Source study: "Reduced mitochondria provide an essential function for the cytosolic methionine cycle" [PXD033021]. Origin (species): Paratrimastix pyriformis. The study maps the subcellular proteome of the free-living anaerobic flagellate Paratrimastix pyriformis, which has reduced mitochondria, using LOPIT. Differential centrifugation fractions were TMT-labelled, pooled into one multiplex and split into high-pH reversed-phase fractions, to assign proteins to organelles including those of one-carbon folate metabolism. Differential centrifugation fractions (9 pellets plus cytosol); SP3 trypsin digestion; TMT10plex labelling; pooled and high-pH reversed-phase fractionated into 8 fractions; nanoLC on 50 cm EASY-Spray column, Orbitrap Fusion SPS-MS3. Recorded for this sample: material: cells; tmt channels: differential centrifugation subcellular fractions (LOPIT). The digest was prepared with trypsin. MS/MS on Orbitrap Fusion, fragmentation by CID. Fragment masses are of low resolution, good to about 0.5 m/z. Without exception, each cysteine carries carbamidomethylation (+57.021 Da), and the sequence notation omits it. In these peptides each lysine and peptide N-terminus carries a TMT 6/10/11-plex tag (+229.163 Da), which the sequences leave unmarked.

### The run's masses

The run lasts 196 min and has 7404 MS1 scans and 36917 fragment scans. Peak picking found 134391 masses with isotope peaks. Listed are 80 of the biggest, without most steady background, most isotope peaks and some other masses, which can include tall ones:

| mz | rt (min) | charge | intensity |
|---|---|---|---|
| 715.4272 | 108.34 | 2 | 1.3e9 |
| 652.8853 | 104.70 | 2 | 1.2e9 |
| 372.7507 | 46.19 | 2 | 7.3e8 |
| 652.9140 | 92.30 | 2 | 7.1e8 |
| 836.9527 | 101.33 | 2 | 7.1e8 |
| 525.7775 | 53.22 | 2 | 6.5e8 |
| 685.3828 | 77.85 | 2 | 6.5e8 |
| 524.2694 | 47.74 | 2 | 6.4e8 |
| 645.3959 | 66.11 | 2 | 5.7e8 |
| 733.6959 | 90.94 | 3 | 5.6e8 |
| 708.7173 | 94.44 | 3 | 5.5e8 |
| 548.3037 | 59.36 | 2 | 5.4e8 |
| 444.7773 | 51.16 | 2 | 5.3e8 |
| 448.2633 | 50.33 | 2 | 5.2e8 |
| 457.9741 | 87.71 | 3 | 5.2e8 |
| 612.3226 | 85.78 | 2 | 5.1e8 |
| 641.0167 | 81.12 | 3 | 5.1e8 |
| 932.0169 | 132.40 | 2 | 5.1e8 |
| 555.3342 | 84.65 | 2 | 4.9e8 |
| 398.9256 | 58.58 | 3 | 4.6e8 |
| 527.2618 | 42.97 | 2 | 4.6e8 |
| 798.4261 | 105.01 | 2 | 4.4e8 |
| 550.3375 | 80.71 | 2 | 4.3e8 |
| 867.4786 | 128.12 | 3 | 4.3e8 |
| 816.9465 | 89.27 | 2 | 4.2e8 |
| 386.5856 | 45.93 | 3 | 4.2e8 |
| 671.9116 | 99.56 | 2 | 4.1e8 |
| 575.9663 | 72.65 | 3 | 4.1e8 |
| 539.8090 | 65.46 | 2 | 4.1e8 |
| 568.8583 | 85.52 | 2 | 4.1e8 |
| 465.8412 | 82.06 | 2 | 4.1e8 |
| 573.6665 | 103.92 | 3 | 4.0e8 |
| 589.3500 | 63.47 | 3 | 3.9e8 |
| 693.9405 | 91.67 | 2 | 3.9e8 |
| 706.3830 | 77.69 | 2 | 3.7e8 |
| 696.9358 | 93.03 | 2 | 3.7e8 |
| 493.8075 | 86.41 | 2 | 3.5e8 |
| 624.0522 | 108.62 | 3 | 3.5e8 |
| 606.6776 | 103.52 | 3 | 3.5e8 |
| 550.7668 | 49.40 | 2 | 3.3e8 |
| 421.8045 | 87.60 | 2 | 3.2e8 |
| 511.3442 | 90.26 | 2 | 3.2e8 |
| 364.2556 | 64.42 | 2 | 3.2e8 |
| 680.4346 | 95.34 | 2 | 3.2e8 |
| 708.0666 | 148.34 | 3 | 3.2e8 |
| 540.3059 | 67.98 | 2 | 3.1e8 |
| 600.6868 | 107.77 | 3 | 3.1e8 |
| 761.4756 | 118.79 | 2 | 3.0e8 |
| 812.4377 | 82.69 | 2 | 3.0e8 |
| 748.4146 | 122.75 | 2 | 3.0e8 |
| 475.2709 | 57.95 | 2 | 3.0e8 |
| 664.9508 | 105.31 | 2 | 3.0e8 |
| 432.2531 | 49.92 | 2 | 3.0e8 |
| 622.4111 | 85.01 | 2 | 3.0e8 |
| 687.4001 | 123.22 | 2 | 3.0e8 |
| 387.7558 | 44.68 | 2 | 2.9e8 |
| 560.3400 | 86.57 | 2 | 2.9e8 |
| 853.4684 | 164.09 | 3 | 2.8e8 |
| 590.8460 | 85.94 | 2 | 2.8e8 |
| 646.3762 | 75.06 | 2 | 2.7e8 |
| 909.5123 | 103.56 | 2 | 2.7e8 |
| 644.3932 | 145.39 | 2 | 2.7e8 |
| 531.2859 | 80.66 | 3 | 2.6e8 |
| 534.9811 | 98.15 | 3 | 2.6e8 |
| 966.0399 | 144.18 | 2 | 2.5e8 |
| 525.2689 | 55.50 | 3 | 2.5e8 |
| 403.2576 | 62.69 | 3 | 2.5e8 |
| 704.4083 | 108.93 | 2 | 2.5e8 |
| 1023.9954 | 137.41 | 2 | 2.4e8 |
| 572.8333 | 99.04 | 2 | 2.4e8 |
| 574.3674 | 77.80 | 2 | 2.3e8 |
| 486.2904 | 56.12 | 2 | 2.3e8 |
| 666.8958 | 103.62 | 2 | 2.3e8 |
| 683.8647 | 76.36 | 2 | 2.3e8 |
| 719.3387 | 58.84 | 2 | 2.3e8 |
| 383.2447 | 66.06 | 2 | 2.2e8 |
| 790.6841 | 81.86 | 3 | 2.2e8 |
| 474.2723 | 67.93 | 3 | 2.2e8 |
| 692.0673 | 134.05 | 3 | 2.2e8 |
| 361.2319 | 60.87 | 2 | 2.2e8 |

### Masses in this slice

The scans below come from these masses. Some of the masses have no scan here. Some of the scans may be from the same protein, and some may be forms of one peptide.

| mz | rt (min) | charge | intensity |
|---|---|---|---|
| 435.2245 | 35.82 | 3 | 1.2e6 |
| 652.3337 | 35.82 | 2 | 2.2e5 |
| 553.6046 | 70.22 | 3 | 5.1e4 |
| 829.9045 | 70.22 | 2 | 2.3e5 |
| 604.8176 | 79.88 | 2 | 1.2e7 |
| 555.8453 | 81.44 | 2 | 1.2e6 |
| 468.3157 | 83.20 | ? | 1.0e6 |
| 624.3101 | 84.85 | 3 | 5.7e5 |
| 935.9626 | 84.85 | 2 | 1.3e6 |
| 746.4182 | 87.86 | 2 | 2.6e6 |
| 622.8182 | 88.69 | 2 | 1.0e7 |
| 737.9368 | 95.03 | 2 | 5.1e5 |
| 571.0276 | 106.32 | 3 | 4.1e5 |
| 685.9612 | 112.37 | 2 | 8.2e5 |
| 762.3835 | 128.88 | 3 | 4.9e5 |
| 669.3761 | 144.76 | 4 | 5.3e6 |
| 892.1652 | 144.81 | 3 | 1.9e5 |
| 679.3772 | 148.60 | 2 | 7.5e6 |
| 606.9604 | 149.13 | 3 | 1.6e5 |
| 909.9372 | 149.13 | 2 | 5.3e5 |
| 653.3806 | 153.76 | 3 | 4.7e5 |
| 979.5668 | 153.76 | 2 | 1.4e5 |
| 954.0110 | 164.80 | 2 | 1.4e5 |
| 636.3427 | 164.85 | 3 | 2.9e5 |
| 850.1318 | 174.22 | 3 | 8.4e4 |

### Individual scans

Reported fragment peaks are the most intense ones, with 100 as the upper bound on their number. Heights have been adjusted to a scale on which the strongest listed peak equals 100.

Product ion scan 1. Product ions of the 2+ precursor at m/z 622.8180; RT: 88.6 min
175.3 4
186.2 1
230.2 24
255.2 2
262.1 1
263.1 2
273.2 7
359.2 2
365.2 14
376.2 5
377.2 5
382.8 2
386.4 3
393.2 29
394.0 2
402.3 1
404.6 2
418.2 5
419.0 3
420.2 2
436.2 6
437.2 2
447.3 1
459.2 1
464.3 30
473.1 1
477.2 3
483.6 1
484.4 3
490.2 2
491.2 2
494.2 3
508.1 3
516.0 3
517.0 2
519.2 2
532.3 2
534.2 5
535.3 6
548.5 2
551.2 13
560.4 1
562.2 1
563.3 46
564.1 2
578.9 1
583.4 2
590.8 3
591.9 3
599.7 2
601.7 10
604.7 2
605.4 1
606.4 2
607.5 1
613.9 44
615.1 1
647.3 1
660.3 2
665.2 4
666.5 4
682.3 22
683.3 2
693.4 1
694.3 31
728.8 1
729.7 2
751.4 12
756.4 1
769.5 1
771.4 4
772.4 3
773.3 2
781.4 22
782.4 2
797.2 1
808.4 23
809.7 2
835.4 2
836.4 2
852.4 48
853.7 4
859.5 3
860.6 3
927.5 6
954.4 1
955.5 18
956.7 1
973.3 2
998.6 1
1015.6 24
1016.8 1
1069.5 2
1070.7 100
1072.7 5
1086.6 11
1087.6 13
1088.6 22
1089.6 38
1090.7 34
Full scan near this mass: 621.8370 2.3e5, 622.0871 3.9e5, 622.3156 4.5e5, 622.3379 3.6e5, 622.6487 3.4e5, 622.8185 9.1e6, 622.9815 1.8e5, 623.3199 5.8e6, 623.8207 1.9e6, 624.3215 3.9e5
Sequence: YAVMGGFDR - 99%
From: Nicotinate phosphoribosyltransferase (PAPYR_260, A0ABQ8UV92)
Peak labels:
- 175.3: y1
- 494.2: y4
- 551.2: y5
- 682.3: y6
- 781.4: y7
- 852.4: y8
- 393.2: b1
- 464.3: b2
- 563.3: b3
- 694.3: b4
- 751.4: b5
- 808.4: b6
- 955.5: b7
- 1070.7: b8
- 273.2: y2-NH3
- 477.2: y4-NH3
- 534.2: y5-NH3
- 665.2: y6-NH3
- 835.4: y8-NH3
- 365.2: a1
- 436.2: a2
- 535.3: a3
- 927.5: a7
- 613.9: parent-H2O^2
- 564.1: b3 13C
- 683.3: y6 13C
- 782.4: y7 13C
- 956.7: b7 13C

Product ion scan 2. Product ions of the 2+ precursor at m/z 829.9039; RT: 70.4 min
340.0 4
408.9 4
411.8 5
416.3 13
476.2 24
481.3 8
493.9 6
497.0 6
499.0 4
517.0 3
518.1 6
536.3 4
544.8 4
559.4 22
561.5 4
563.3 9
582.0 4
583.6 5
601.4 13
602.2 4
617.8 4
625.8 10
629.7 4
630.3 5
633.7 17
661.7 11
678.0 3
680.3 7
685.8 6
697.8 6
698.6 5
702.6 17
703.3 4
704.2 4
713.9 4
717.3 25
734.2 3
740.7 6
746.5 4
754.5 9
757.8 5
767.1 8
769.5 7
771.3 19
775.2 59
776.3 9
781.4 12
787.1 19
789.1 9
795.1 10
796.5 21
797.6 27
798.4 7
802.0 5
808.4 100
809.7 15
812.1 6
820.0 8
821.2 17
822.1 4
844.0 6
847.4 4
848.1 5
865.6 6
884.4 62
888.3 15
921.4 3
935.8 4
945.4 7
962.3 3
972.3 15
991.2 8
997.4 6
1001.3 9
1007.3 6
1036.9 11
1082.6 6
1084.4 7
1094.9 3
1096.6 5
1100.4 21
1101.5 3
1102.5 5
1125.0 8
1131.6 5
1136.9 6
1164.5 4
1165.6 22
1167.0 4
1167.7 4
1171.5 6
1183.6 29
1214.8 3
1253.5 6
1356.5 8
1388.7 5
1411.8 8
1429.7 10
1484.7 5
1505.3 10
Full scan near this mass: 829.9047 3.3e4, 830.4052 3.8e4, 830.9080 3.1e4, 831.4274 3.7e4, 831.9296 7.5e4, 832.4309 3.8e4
Sequence: MDSPDIPDQQQR - 99%
From: Translation elongation factor 1-alpha (PAPYR_2091, A0ABQ8UT54)
Peak labels:
- 559.4: y4
- 771.3: y6
- 884.4: y7
- 1096.6: y9
- 1183.6: y10
- 476.2: b2
- 563.3: b3
- 775.2: b5
- 888.3: b6
- 1100.4: b8
- 1356.5: b10
- 1484.7: b11
- 1165.6: y10-H2O
- 776.3: b5 13C
- 1101.5: b8 13C

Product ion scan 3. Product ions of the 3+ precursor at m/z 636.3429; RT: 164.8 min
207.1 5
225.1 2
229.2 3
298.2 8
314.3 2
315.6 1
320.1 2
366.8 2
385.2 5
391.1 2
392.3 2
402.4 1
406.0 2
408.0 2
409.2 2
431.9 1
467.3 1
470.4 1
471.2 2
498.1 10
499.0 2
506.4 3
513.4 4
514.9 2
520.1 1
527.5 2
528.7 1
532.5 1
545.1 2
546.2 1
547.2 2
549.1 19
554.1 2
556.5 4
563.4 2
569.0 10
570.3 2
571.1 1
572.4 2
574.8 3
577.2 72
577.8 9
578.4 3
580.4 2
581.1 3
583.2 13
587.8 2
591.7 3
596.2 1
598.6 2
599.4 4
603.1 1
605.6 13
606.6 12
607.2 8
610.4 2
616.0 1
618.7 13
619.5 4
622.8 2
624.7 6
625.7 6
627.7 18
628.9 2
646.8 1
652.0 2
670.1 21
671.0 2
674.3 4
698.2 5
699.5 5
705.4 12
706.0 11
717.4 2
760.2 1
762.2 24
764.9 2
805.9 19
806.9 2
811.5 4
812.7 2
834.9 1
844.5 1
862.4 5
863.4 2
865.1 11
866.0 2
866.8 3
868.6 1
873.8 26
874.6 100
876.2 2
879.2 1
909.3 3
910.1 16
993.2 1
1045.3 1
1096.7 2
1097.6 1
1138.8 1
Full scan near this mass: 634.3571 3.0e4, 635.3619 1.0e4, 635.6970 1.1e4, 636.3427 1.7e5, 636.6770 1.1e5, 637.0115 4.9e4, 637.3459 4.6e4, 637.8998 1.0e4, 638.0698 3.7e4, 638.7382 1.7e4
Sequence: LYQVEYAIEAISHAA - 90%
From: Proteasome subunit alpha type (PAPYR_10613, A0ABQ8UAK2)
Peak labels:
- 298.2: y3
- 385.2: y4
- 498.1: y5
- 569.0: y6
- 698.2: y7
- 811.5: y8
- 506.4: b2
- 862.4: b5
- 1096.7: b7
- 549.1: b7^2
- 605.6: b8^2
- 670.1: b9^2
- 762.2: b11^2
- 805.9: b12^2
- 873.8: b13^2
- 865.1: b13-H2O^2
- 705.4: b10^2 or a4
- 499.0: y5 13C
- 812.7: y8 13C
- 863.4: b5 13C
- 1097.6: b7 13C

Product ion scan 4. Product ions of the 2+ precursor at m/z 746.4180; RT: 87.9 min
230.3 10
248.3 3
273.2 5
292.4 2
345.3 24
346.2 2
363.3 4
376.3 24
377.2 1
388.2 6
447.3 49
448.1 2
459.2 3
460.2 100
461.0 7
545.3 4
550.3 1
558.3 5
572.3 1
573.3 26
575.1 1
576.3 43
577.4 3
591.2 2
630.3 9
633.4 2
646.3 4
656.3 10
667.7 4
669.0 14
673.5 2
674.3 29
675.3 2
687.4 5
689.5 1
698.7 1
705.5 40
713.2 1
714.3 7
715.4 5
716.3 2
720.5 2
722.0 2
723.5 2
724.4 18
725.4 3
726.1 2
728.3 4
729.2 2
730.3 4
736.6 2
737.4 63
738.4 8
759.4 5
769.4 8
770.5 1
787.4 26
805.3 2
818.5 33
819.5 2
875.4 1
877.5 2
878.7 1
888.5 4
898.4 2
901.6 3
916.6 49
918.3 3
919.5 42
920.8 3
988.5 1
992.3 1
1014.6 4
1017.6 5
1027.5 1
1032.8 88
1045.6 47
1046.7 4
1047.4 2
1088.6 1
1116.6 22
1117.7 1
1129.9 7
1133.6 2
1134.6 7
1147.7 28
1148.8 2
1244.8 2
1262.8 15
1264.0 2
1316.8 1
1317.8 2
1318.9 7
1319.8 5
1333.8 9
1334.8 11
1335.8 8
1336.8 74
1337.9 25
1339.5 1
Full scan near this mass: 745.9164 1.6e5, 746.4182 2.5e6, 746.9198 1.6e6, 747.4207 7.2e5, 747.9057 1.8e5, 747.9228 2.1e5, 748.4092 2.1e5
Sequence: DDLTLEEAK - 99%
From: Proteasome subunit alpha type (PAPYR_10613, A0ABQ8UAK2)
Peak labels:
- 376.3: y1
- 447.3: y2
- 576.3: y3
- 705.5: y4
- 818.5: y5
- 919.5: y6
- 1032.8: y7
- 1147.7: y8
- 345.3: b1
- 460.2: b2
- 573.3: b3
- 674.3: b4
- 787.4: b5
- 916.6: b6
- 1045.6: b7
- 1116.6: b8
- 558.3: y3-H2O
- 687.4: y4-H2O
- 901.6: y6-H2O
- 1014.6: y7-H2O
- 656.3: b4-H2O
- 769.4: b5-H2O
- 545.3: a3
- 888.5: a6
- 1017.6: a7
- 737.4: parent-H2O^2
- 377.2: y1 13C
- 448.1: y2 13C
- 461.0: b2 13C
- 577.4: y3 13C
- 675.3: b4 13C
- 770.5: b5-H2O 13C
- 819.5: y5 13C
- 1046.7: b7 13C
- 1117.7: b8 13C
- 1148.8: y8 13C

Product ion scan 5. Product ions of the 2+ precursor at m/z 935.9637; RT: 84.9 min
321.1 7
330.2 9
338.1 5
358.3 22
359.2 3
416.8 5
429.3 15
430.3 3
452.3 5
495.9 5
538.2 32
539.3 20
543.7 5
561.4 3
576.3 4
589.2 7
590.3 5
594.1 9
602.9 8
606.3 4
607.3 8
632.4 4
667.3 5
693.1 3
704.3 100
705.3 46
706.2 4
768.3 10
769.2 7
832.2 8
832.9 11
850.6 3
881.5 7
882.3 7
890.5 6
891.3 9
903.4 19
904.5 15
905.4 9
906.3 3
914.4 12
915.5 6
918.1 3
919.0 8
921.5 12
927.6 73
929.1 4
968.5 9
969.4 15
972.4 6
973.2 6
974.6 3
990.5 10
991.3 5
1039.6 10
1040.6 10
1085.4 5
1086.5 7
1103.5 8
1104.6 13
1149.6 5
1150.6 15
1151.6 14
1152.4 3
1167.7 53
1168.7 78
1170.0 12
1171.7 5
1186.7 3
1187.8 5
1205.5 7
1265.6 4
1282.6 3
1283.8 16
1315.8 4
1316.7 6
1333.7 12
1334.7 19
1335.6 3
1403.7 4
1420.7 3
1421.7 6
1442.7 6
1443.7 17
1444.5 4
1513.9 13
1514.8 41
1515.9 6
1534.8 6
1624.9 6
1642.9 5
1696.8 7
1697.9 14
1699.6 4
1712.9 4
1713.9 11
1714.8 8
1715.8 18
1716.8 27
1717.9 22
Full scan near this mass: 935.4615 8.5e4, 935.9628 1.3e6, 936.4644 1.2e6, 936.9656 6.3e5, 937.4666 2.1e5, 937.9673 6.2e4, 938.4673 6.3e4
Sequence: QACDQASLTESLYR - 99%
From: Translation elongation factor 1-alpha (PAPYR_2091, A0ABQ8UT54)
Peak labels:
- 338.1: y2
- 538.2: y4
- 667.3: y5
- 768.3: y6
- 881.5: y7
- 968.5: y8
- 1039.6: y9
- 1167.7: y10
- 1282.6: y11
- 1442.7: y12
- 1513.9: y13
- 358.3: b1
- 429.3: b2
- 589.2: b3
- 704.3: b4
- 903.4: b6
- 990.5: b7
- 1103.5: b8
- 1333.7: b10
- 1420.7: b11
- 1696.8: b13
- 321.1: y2-NH3
- 1149.6: y10-H2O
- 1150.6: y10-NH3
- 1265.6: y11-NH3
- 1086.5: b8-NH3
- 1186.7: b9-H2O
- 1315.8: b10-H2O
- 1316.7: b10-NH3
- 1403.7: b11-NH3
- 330.2: a1
- 561.4: a3
- 359.2: b1 13C
- 430.3: b2 13C
- 705.3: b4 13C
- 991.3: b7 13C

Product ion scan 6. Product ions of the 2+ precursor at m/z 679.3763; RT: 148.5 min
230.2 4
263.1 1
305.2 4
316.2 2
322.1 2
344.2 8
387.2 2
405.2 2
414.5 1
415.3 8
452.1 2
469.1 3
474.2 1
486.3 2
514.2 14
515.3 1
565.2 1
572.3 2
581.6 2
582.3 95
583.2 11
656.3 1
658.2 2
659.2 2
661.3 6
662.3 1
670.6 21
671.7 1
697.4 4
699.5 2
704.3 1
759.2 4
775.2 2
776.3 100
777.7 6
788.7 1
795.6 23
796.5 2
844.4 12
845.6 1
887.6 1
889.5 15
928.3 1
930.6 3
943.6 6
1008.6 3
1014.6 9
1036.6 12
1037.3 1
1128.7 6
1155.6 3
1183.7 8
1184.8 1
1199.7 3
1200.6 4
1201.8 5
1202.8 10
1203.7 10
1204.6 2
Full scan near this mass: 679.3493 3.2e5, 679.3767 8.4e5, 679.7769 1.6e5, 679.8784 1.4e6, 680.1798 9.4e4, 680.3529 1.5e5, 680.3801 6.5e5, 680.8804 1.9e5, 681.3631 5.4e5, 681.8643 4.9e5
Sequence: NAVFDLFFR - 99%
From: Nicotinate phosphoribosyltransferase (PAPYR_260, A0ABQ8UV92)
Peak labels:
- 469.1: y3
- 582.3: y4
- 697.4: y5
- 844.4: y6
- 943.6: y7
- 1014.6: y8
- 344.2: b1
- 415.3: b2
- 514.2: b3
- 661.3: b4
- 776.3: b5
- 889.5: b6
- 1036.6: b7
- 1183.7: b8
- 305.2: y2-NH3
- 452.1: y3-NH3
- 759.2: b5-NH3
- 316.2: a1
- 387.2: a2
- 486.3: a3
- 1008.6: a7
- 1155.6: a8
- 670.6: parent-H2O^2
- 515.3: b3 13C
- 583.2: y4 13C
- 662.3: b4 13C
- 1184.8: b8 13C

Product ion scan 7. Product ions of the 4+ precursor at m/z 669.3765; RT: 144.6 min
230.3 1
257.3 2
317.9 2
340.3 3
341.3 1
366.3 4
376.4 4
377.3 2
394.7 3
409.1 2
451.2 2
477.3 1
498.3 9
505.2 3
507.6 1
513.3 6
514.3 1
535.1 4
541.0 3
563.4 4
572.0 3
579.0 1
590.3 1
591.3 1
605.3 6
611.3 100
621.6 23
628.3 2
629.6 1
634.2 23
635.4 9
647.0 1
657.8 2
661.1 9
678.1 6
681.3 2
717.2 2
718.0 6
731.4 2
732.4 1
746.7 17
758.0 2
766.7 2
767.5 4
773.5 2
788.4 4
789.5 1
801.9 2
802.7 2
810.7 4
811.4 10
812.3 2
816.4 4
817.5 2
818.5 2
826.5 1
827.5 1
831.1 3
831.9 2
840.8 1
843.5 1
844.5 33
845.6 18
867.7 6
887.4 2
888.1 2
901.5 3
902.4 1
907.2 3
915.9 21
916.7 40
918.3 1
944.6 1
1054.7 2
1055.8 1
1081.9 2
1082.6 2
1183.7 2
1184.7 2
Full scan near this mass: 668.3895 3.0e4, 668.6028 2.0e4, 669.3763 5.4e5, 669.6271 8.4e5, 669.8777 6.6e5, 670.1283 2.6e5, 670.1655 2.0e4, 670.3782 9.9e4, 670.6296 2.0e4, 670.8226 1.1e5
Sequence: FQEPIPIEHLVQILCDHK - 99%
From: Proteasome subunit alpha type (PAPYR_10613, A0ABQ8UAK2)
Peak labels:
- 376.4: y1
- 513.3: y2
- 257.3: y2^2
- 628.3: y3
- 788.4: y4
- 394.7: y4^2
- 901.5: y5
- 451.2: y5^2
- 572.0: y7^2
- 621.6: y8^2
- 678.1: y9^2
- 746.7: y10^2
- 498.3: y10^3
- 811.4: y11^2
- 867.7: y12^2
- 915.9: y13^2
- 611.3: y13^3
- 505.2: b2
- 634.2: b3
- 844.5: b5
- 661.1: b9^2
- 831.1: b12^2
- 1081.9: b16^2
- 514.3: y2 13C
- 635.4: b3 13C
- 789.5: y4 13C
- 845.6: b5 13C
- 902.4: y5 13C

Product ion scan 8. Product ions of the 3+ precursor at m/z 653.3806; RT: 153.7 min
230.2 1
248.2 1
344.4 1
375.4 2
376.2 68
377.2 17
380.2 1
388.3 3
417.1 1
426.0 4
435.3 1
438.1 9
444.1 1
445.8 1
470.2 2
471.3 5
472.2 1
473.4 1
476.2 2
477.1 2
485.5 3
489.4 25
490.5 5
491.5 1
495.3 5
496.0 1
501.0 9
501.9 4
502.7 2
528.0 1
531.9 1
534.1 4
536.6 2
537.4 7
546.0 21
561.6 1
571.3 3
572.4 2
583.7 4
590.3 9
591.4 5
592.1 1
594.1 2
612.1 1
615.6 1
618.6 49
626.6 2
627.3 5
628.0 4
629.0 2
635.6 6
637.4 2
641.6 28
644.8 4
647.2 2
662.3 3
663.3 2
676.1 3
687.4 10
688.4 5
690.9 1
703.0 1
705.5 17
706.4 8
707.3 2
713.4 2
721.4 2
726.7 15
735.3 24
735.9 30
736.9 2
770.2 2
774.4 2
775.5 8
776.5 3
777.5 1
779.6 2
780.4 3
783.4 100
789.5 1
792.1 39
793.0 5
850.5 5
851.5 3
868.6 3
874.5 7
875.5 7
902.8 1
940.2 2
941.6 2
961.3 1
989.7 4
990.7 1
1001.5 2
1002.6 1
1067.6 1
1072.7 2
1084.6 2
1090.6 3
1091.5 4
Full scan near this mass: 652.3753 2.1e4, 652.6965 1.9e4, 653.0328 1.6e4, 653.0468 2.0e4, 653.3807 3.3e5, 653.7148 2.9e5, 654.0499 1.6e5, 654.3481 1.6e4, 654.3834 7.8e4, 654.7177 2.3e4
Sequence: TFLALVDTYDTLK - 99%
From: Nicotinate phosphoribosyltransferase (PAPYR_260, A0ABQ8UV92)
Peak labels:
- 376.2: y1
- 489.4: y2
- 590.3: y3
- 705.5: y4
- 868.6: y5
- 485.5: y6^2
- 775.5: b5
- 874.5: b6
- 438.1: b6^2
- 495.3: b7^2
- 1090.6: b8
- 546.0: b8^2
- 627.3: b9^2
- 735.3: b11^2
- 792.1: b12^2
- 687.4: y4-H2O
- 850.5: y5-H2O
- 618.6: b9-H2O^2
- 726.7: b11-H2O^2
- 783.4: b12-H2O^2
- 377.2: y1 13C
- 490.5: y2 13C
- 706.4: y4 13C
- 776.5: b5 13C

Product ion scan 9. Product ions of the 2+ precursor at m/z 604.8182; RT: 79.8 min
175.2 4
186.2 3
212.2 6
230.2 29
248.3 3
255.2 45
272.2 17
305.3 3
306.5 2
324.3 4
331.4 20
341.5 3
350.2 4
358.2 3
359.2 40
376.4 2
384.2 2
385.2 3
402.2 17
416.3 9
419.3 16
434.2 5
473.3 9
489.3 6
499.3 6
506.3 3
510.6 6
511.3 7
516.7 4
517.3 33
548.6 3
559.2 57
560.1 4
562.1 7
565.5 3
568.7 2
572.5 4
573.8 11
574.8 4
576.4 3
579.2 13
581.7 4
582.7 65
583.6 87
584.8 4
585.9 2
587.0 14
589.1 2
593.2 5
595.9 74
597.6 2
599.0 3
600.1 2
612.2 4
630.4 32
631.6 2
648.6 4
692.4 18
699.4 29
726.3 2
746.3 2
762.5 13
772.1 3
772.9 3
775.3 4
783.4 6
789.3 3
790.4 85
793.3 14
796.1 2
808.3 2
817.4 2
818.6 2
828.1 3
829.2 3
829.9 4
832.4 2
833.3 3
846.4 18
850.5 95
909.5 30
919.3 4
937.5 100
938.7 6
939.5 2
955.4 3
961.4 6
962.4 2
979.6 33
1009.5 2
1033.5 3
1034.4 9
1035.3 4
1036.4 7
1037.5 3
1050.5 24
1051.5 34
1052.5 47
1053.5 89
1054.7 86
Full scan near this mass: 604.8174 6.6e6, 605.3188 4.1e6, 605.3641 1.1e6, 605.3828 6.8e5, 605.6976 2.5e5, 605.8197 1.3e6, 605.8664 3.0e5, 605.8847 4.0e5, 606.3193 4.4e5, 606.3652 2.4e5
Sequence: EGTLCFPR - 99%
From: Nicotinate phosphoribosyltransferase (PAPYR_260, A0ABQ8UV92)
Peak labels:
- 175.2: y1
- 272.2: y2
- 419.3: y3
- 579.2: y4
- 692.4: y5
- 793.3: y6
- 850.5: y7
- 359.2: b1
- 416.3: b2
- 517.3: b3
- 630.4: b4
- 790.4: b5
- 937.5: b6
- 1034.4: b7
- 255.2: y2-NH3
- 402.2: y3-NH3
- 499.3: b3-H2O
- 331.4: a1
- 489.3: a3
- 762.5: a5
- 909.5: a6
- 595.9: parent-H2O^2
- 1035.3: b7 13C

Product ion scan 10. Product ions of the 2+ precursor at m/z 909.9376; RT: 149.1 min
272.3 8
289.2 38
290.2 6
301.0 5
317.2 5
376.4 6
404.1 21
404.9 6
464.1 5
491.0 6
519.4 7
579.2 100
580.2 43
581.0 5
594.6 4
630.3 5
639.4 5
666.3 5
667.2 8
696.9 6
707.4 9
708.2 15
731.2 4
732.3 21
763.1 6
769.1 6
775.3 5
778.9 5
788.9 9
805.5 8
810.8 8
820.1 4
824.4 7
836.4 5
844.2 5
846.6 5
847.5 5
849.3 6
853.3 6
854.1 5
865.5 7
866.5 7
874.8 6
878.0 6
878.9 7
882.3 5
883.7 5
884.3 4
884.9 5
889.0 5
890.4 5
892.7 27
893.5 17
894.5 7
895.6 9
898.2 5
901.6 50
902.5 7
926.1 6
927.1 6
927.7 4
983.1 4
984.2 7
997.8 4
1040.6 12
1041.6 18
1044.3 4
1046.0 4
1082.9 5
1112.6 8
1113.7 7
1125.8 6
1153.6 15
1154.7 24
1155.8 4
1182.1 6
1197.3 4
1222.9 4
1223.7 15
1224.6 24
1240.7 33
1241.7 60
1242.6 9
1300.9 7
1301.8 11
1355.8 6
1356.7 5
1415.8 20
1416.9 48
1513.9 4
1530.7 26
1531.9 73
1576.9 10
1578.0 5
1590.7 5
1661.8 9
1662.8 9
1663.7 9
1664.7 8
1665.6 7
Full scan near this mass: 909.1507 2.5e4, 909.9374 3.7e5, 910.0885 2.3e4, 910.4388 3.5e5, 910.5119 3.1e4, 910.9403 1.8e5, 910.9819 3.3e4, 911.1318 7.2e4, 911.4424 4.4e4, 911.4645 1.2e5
Sequence: SFDQWFIFDDNR - 99%
From: ubiquitinyl hydrolase 1 (PAPYR_7059, A0ABQ8UDX9)
Peak labels:
- 404.1: y3
- 519.4: y4
- 666.3: y5
- 1112.6: y8
- 1240.7: y9
- 1355.8: y10
- 317.2: b1
- 579.2: b3
- 707.4: b4
- 1040.6: b6
- 1153.6: b7
- 1300.9: b8
- 1415.8: b9
- 1530.7: b10
- 272.3: y2-NH3
- 1223.7: y9-NH3
- 1513.9: b10-NH3
- 865.5: a5
- 289.2: y2 or a1
- 404.9: y3 13C
- 580.2: b3 13C
- 1356.7: y10 13C

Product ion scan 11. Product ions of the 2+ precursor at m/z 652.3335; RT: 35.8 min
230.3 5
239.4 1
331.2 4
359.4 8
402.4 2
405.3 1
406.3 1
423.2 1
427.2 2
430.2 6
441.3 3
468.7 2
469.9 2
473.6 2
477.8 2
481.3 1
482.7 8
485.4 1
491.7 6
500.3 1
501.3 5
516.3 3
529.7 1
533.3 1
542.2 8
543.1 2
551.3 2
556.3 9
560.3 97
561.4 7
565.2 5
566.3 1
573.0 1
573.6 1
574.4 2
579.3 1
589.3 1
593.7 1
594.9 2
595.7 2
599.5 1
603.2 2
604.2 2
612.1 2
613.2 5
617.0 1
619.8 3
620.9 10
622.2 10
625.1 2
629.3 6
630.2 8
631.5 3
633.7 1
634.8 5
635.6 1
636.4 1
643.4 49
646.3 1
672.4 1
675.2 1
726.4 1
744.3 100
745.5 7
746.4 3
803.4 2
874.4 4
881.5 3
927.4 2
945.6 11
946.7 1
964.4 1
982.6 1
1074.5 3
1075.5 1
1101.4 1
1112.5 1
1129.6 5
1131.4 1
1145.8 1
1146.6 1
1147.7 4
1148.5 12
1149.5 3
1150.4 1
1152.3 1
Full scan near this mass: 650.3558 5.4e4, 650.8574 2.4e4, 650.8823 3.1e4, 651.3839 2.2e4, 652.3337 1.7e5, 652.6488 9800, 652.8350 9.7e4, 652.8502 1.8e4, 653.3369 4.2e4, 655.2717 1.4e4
Sequence: EAAQDHTFR - 99%
From: Proteasome subunit alpha type (PAPYR_10613, A0ABQ8UAK2)
Peak labels:
- 560.3: y4
- 803.4: y6
- 874.4: y7
- 945.6: y8
- 359.4: b1
- 430.2: b2
- 501.3: b3
- 629.3: b4
- 744.3: b5
- 881.5: b6
- 1129.6: b8
- 542.2: y4-H2O
- 927.4: y8-H2O
- 556.3: b8-H2O^2
- 331.2: a1
- 643.4: parent-H2O^2
- 543.1: y4-H2O 13C
- 561.4: y4 13C
- 745.5: b5 13C
- 946.7: y8 13C

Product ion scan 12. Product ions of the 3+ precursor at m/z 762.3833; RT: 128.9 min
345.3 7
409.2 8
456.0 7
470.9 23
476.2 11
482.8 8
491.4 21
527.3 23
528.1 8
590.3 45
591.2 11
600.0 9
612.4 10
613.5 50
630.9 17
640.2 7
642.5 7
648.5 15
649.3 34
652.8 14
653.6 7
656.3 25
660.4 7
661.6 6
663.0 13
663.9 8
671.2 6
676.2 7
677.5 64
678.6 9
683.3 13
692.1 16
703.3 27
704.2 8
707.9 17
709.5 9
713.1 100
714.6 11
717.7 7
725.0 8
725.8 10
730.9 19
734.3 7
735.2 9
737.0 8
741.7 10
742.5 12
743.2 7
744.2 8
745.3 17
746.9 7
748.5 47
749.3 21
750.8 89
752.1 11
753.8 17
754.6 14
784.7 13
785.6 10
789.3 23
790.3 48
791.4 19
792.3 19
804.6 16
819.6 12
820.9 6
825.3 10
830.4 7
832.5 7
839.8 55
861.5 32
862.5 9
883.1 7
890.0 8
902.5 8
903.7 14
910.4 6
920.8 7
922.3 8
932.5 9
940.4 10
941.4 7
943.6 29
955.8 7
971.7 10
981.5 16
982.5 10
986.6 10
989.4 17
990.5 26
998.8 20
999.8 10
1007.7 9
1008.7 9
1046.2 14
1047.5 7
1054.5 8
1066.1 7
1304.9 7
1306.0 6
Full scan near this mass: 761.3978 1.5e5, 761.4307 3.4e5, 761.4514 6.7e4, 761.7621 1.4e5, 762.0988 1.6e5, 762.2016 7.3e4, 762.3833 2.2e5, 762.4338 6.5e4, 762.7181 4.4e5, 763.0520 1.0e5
Sequence: DPGLAADAIDGAGAASINWDR - 90%
From: Serine/threonine-protein phosphatase 4 regulatory subunit 2 (PAPYR_7471, A0ABQ8UD30)
Peak labels:
- 476.2: y3
- 590.3: y4
- 703.3: y5
- 790.3: y6
- 861.5: y7
- 932.5: y8
- 989.4: y9
- 345.3: b1
- 612.4: b4
- 683.3: b5
- 940.4: b8
- 613.5: b11^2
- 649.3: b12^2
- 677.5: b13^2
- 713.1: b14^2
- 748.5: b15^2
- 998.8: b19^2
- 839.8: b17-H2O^2
- 591.2: y4 13C
- 704.2: y5 13C
- 791.4: y6 13C
- 862.5: y7 13C
- 941.4: b8 13C

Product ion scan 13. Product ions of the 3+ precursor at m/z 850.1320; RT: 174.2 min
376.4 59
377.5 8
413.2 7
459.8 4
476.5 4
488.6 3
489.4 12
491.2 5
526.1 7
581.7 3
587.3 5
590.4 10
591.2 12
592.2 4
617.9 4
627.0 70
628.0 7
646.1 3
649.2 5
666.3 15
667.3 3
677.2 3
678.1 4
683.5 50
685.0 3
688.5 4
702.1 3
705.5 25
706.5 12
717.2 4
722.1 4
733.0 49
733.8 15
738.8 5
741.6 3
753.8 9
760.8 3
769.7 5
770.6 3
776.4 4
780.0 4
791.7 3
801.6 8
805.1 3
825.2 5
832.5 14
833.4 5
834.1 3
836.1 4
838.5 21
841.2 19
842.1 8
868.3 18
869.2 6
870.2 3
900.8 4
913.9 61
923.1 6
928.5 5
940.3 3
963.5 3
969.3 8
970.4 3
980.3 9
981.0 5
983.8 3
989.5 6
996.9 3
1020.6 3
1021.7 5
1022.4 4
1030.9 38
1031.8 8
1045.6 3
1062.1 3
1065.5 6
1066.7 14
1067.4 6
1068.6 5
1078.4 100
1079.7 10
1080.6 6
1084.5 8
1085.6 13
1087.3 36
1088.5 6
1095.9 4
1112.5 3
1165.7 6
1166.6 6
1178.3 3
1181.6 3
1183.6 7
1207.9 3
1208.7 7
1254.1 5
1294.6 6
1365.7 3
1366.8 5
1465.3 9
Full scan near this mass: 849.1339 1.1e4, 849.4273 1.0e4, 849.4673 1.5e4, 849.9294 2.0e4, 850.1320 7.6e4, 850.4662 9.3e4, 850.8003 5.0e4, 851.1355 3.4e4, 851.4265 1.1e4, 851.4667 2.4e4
Compared with scan 8, this peptide measures about 590.25 Da heavier. Shared peaks include scan 8's y1, y2, y3, y4 and y5. Shifted by that mass, divided by the ion's charge: that scan's b5 to 1365.7 (b11 here), b6^2 to 733.0 (b12^2 here), b8^2 to 841.2 (b14^2 here), b12^2 to 1087.3 (b18^2 here).
Sequence: AM[Oxidation]AFPGTFLALVDTYDTLK - 99%
From: Nicotinate phosphoribosyltransferase (PAPYR_260, A0ABQ8UV92)
Peak labels:
- 376.4: y1
- 489.4: y2
- 590.4: y3
- 705.5: y4
- 868.3: y5
- 1084.5: y7
- 1183.6: y8
- 666.3: b4
- 1181.6: b9
- 591.2: b9^2
- 627.0: b10^2
- 1365.7: b11
- 683.5: b11^2
- 733.0: b12^2
- 841.2: b14^2
- 980.3: b16^2
- 1030.9: b17^2
- 1087.3: b18^2
- 1066.7: y7-H2O
- 1165.7: y8-H2O
- 913.9: b15-H2O^2
- 1078.4: b18-H2O^2
- 377.5: y1 13C
- 667.3: b4 13C
- 706.5: y4 13C
- 869.2: y5 13C

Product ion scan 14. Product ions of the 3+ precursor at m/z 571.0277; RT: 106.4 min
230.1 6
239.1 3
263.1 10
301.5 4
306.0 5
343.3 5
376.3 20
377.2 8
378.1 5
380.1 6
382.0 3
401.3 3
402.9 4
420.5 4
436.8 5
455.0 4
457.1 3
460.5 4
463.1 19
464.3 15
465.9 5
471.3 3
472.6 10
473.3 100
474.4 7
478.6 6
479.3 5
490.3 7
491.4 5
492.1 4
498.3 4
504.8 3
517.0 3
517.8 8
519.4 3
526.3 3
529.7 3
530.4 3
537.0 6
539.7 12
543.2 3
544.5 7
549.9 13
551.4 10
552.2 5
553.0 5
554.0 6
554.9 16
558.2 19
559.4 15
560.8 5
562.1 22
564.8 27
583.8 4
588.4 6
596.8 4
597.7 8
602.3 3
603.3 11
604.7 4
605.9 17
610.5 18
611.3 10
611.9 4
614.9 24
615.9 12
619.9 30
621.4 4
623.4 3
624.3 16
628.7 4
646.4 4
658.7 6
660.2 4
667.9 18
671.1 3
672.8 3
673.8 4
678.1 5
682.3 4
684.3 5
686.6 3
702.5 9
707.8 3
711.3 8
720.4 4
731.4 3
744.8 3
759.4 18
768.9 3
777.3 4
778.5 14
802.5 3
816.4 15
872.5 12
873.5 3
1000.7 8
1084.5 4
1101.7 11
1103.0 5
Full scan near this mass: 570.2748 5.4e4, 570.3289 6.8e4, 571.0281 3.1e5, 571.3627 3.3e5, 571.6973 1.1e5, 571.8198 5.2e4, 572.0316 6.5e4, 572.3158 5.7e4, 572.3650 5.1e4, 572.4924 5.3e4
Sequence: FLIVGLQTHPK - 99%
From: Translation elongation factor 1-alpha (PAPYR_2091, A0ABQ8UT54)
Peak labels:
- 376.3: y1
- 473.3: y2
- 711.3: y4
- 554.9: y8^2
- 667.9: y10^2
- 490.3: b2
- 702.5: b4
- 759.4: b5
- 872.5: b6
- 1000.7: b7
- 1101.7: b8
- 551.4: b8^2
- 619.9: b9^2
- 474.4: y2 13C
- 873.5: b6 13C

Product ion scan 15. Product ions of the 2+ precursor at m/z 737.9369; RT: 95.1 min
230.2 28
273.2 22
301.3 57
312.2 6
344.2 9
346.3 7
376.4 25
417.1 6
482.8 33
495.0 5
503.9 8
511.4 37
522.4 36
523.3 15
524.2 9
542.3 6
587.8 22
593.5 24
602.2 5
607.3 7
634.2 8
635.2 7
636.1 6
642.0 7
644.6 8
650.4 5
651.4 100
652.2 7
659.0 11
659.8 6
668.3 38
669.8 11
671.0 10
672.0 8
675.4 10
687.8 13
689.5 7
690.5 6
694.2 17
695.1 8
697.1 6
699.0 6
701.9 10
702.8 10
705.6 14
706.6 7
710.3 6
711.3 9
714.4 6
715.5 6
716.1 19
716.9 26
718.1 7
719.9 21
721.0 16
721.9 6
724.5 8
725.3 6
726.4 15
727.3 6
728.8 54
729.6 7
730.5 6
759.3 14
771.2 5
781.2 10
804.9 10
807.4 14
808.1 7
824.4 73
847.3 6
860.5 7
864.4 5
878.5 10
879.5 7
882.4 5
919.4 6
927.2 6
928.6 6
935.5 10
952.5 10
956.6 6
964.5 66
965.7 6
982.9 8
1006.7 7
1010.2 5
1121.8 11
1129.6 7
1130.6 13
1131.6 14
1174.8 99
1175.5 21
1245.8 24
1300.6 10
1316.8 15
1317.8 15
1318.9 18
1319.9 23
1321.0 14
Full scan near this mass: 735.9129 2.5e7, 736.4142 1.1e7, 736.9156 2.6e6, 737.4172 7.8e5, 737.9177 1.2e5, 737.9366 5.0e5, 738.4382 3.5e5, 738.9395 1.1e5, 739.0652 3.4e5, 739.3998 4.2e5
Sequence: APLPTDQFK - 65%
From: Glutamine amidotransferase domain-containing protein (PAPYR_10901, A0ABQ8U4X0), if the peptide is right
Peak labels:
- 376.4: y1
- 651.4: y3
- 964.5: y6
- 482.8: y6^2
- 1174.8: y8
- 301.3: b1
- 511.4: b3
- 824.4: b6
- 952.5: b7
- 935.5: b7-NH3
- 273.2: a1
- 728.8: parent-H2O^2
- 965.7: y6 13C

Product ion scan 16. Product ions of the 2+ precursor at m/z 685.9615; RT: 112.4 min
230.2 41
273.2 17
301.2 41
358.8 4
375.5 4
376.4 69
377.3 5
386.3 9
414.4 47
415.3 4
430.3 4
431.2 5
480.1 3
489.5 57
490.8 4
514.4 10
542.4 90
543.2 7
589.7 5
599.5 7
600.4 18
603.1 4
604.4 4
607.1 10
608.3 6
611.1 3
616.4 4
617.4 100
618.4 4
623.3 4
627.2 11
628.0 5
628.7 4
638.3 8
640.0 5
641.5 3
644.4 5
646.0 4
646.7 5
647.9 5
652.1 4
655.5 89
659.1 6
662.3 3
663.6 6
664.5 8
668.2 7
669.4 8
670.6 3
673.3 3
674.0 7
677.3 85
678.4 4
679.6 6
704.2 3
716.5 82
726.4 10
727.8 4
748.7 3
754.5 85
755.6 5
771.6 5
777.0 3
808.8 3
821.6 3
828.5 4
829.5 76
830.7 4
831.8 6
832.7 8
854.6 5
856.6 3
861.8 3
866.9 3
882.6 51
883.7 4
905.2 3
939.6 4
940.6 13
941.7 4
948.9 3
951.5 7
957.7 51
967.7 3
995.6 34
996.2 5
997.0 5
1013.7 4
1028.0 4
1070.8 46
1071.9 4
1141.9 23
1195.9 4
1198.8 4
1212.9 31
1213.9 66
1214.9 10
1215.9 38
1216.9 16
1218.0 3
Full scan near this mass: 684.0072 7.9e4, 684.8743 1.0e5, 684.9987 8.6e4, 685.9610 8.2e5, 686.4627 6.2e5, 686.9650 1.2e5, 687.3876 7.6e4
Sequence: ALQLVQLK - 98%
From: Cilia- and flagella-associated protein 206 (PAPYR_5537, A0ABQ8UH55)
Peak labels:
- 376.4: y1
- 489.5: y2
- 617.4: y3
- 716.5: y4
- 829.5: y5
- 957.7: y6
- 1070.8: y7
- 301.2: b1
- 414.4: b2
- 542.4: b3
- 655.5: b4
- 754.5: b5
- 882.6: b6
- 995.6: b7
- 599.5: y3-H2O
- 600.4: y3-NH3
- 939.6: y6-H2O
- 940.6: y6-NH3
- 638.3: b4-NH3
- 273.2: a1
- 386.3: a2
- 514.4: a3
- 854.6: a6
- 967.7: a7
- 677.3: parent-H2O^2
- 377.3: y1 13C
- 543.2: b3 13C
- 618.4: y3 13C
- 755.6: b5 13C
- 830.7: y5 13C
- 883.7: b6 13C
- 941.7: y6-NH3 13C
- 1071.9: y7 13C

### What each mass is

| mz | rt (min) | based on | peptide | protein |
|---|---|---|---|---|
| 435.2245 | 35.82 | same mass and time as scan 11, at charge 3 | EAAQDHTFR | Proteasome subunit alpha type (A0ABQ8UAK2) |
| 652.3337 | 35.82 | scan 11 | EAAQDHTFR | Proteasome subunit alpha type (A0ABQ8UAK2) |
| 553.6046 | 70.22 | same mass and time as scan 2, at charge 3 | MDSPDIPDQQQR | Translation elongation factor 1-alpha (A0ABQ8UT54) |
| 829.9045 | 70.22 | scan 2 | MDSPDIPDQQQR | Translation elongation factor 1-alpha (A0ABQ8UT54) |
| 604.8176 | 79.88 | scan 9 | EGTLCFPR | Nicotinate phosphoribosyltransferase (A0ABQ8UV92) |
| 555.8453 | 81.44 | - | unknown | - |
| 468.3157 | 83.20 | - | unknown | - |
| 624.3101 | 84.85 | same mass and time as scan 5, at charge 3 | QACDQASLTESLYR | Translation elongation factor 1-alpha (A0ABQ8UT54) |
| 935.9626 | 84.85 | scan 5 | QACDQASLTESLYR | Translation elongation factor 1-alpha (A0ABQ8UT54) |
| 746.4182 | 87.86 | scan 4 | DDLTLEEAK | Proteasome subunit alpha type (A0ABQ8UAK2) |
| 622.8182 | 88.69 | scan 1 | YAVMGGFDR | Nicotinate phosphoribosyltransferase (A0ABQ8UV92) |
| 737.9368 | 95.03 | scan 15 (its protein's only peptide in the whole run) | APLPTDQFK (uncertain) | Glutamine amidotransferase domain-containing protein (A0ABQ8U4X0), if the peptide is right (rests on one peptide) |
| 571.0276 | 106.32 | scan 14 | FLIVGLQTHPK | Translation elongation factor 1-alpha (A0ABQ8UT54) |
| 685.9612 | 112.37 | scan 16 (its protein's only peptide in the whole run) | ALQLVQLK | Cilia- and flagella-associated protein 206 (A0ABQ8UH55) (rests on one peptide) |
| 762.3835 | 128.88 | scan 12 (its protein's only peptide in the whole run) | DPGLAADAIDGAGAASINWDR | Serine/threonine-protein phosphatase 4 regulatory subunit 2 (A0ABQ8UD30) (rests on one peptide) |
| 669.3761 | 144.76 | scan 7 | FQEPIPIEHLVQILCDHK | Proteasome subunit alpha type (A0ABQ8UAK2) |
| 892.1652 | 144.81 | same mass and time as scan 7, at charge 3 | FQEPIPIEHLVQILCDHK | Proteasome subunit alpha type (A0ABQ8UAK2) |
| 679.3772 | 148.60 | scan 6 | NAVFDLFFR | Nicotinate phosphoribosyltransferase (A0ABQ8UV92) |
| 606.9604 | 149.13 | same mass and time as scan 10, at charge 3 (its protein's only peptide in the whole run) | SFDQWFIFDDNR | ubiquitinyl hydrolase 1 (A0ABQ8UDX9) (rests on one peptide) |
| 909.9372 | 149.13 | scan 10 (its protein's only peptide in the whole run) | SFDQWFIFDDNR | ubiquitinyl hydrolase 1 (A0ABQ8UDX9) (rests on one peptide) |
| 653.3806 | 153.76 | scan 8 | TFLALVDTYDTLK | Nicotinate phosphoribosyltransferase (A0ABQ8UV92) |
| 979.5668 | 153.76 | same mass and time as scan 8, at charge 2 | TFLALVDTYDTLK | Nicotinate phosphoribosyltransferase (A0ABQ8UV92) |
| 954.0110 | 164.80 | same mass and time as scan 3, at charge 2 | LYQVEYAIEAISHAA | Proteasome subunit alpha type (A0ABQ8UAK2) |
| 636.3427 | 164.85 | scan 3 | LYQVEYAIEAISHAA | Proteasome subunit alpha type (A0ABQ8UAK2) |
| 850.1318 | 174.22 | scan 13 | AM[Oxidation]AFPGTFLALVDTYDTLK | Nicotinate phosphoribosyltransferase (A0ABQ8UV92) |

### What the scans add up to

- Scans 1, 6, 8, 9 and 13: 5 peptides of Nicotinate phosphoribosyltransferase (PAPYR_260, A0ABQ8UV92). These scans cover residues 38-46, 110-117, 184-192 and 269-287 of its 539 residues.
- Scans 2, 5 and 14: 3 peptides of Translation elongation factor 1-alpha (PAPYR_2091, A0ABQ8UT54). These scans cover residues 37-47, 211-222 and 392-405 of its 829 residues.
- Scans 3, 4, 7 and 11: 4 peptides of Proteasome subunit alpha type (PAPYR_10613, A0ABQ8UAK2). These scans cover residues 18-32, 91-117 and 180-188 of its 223 residues.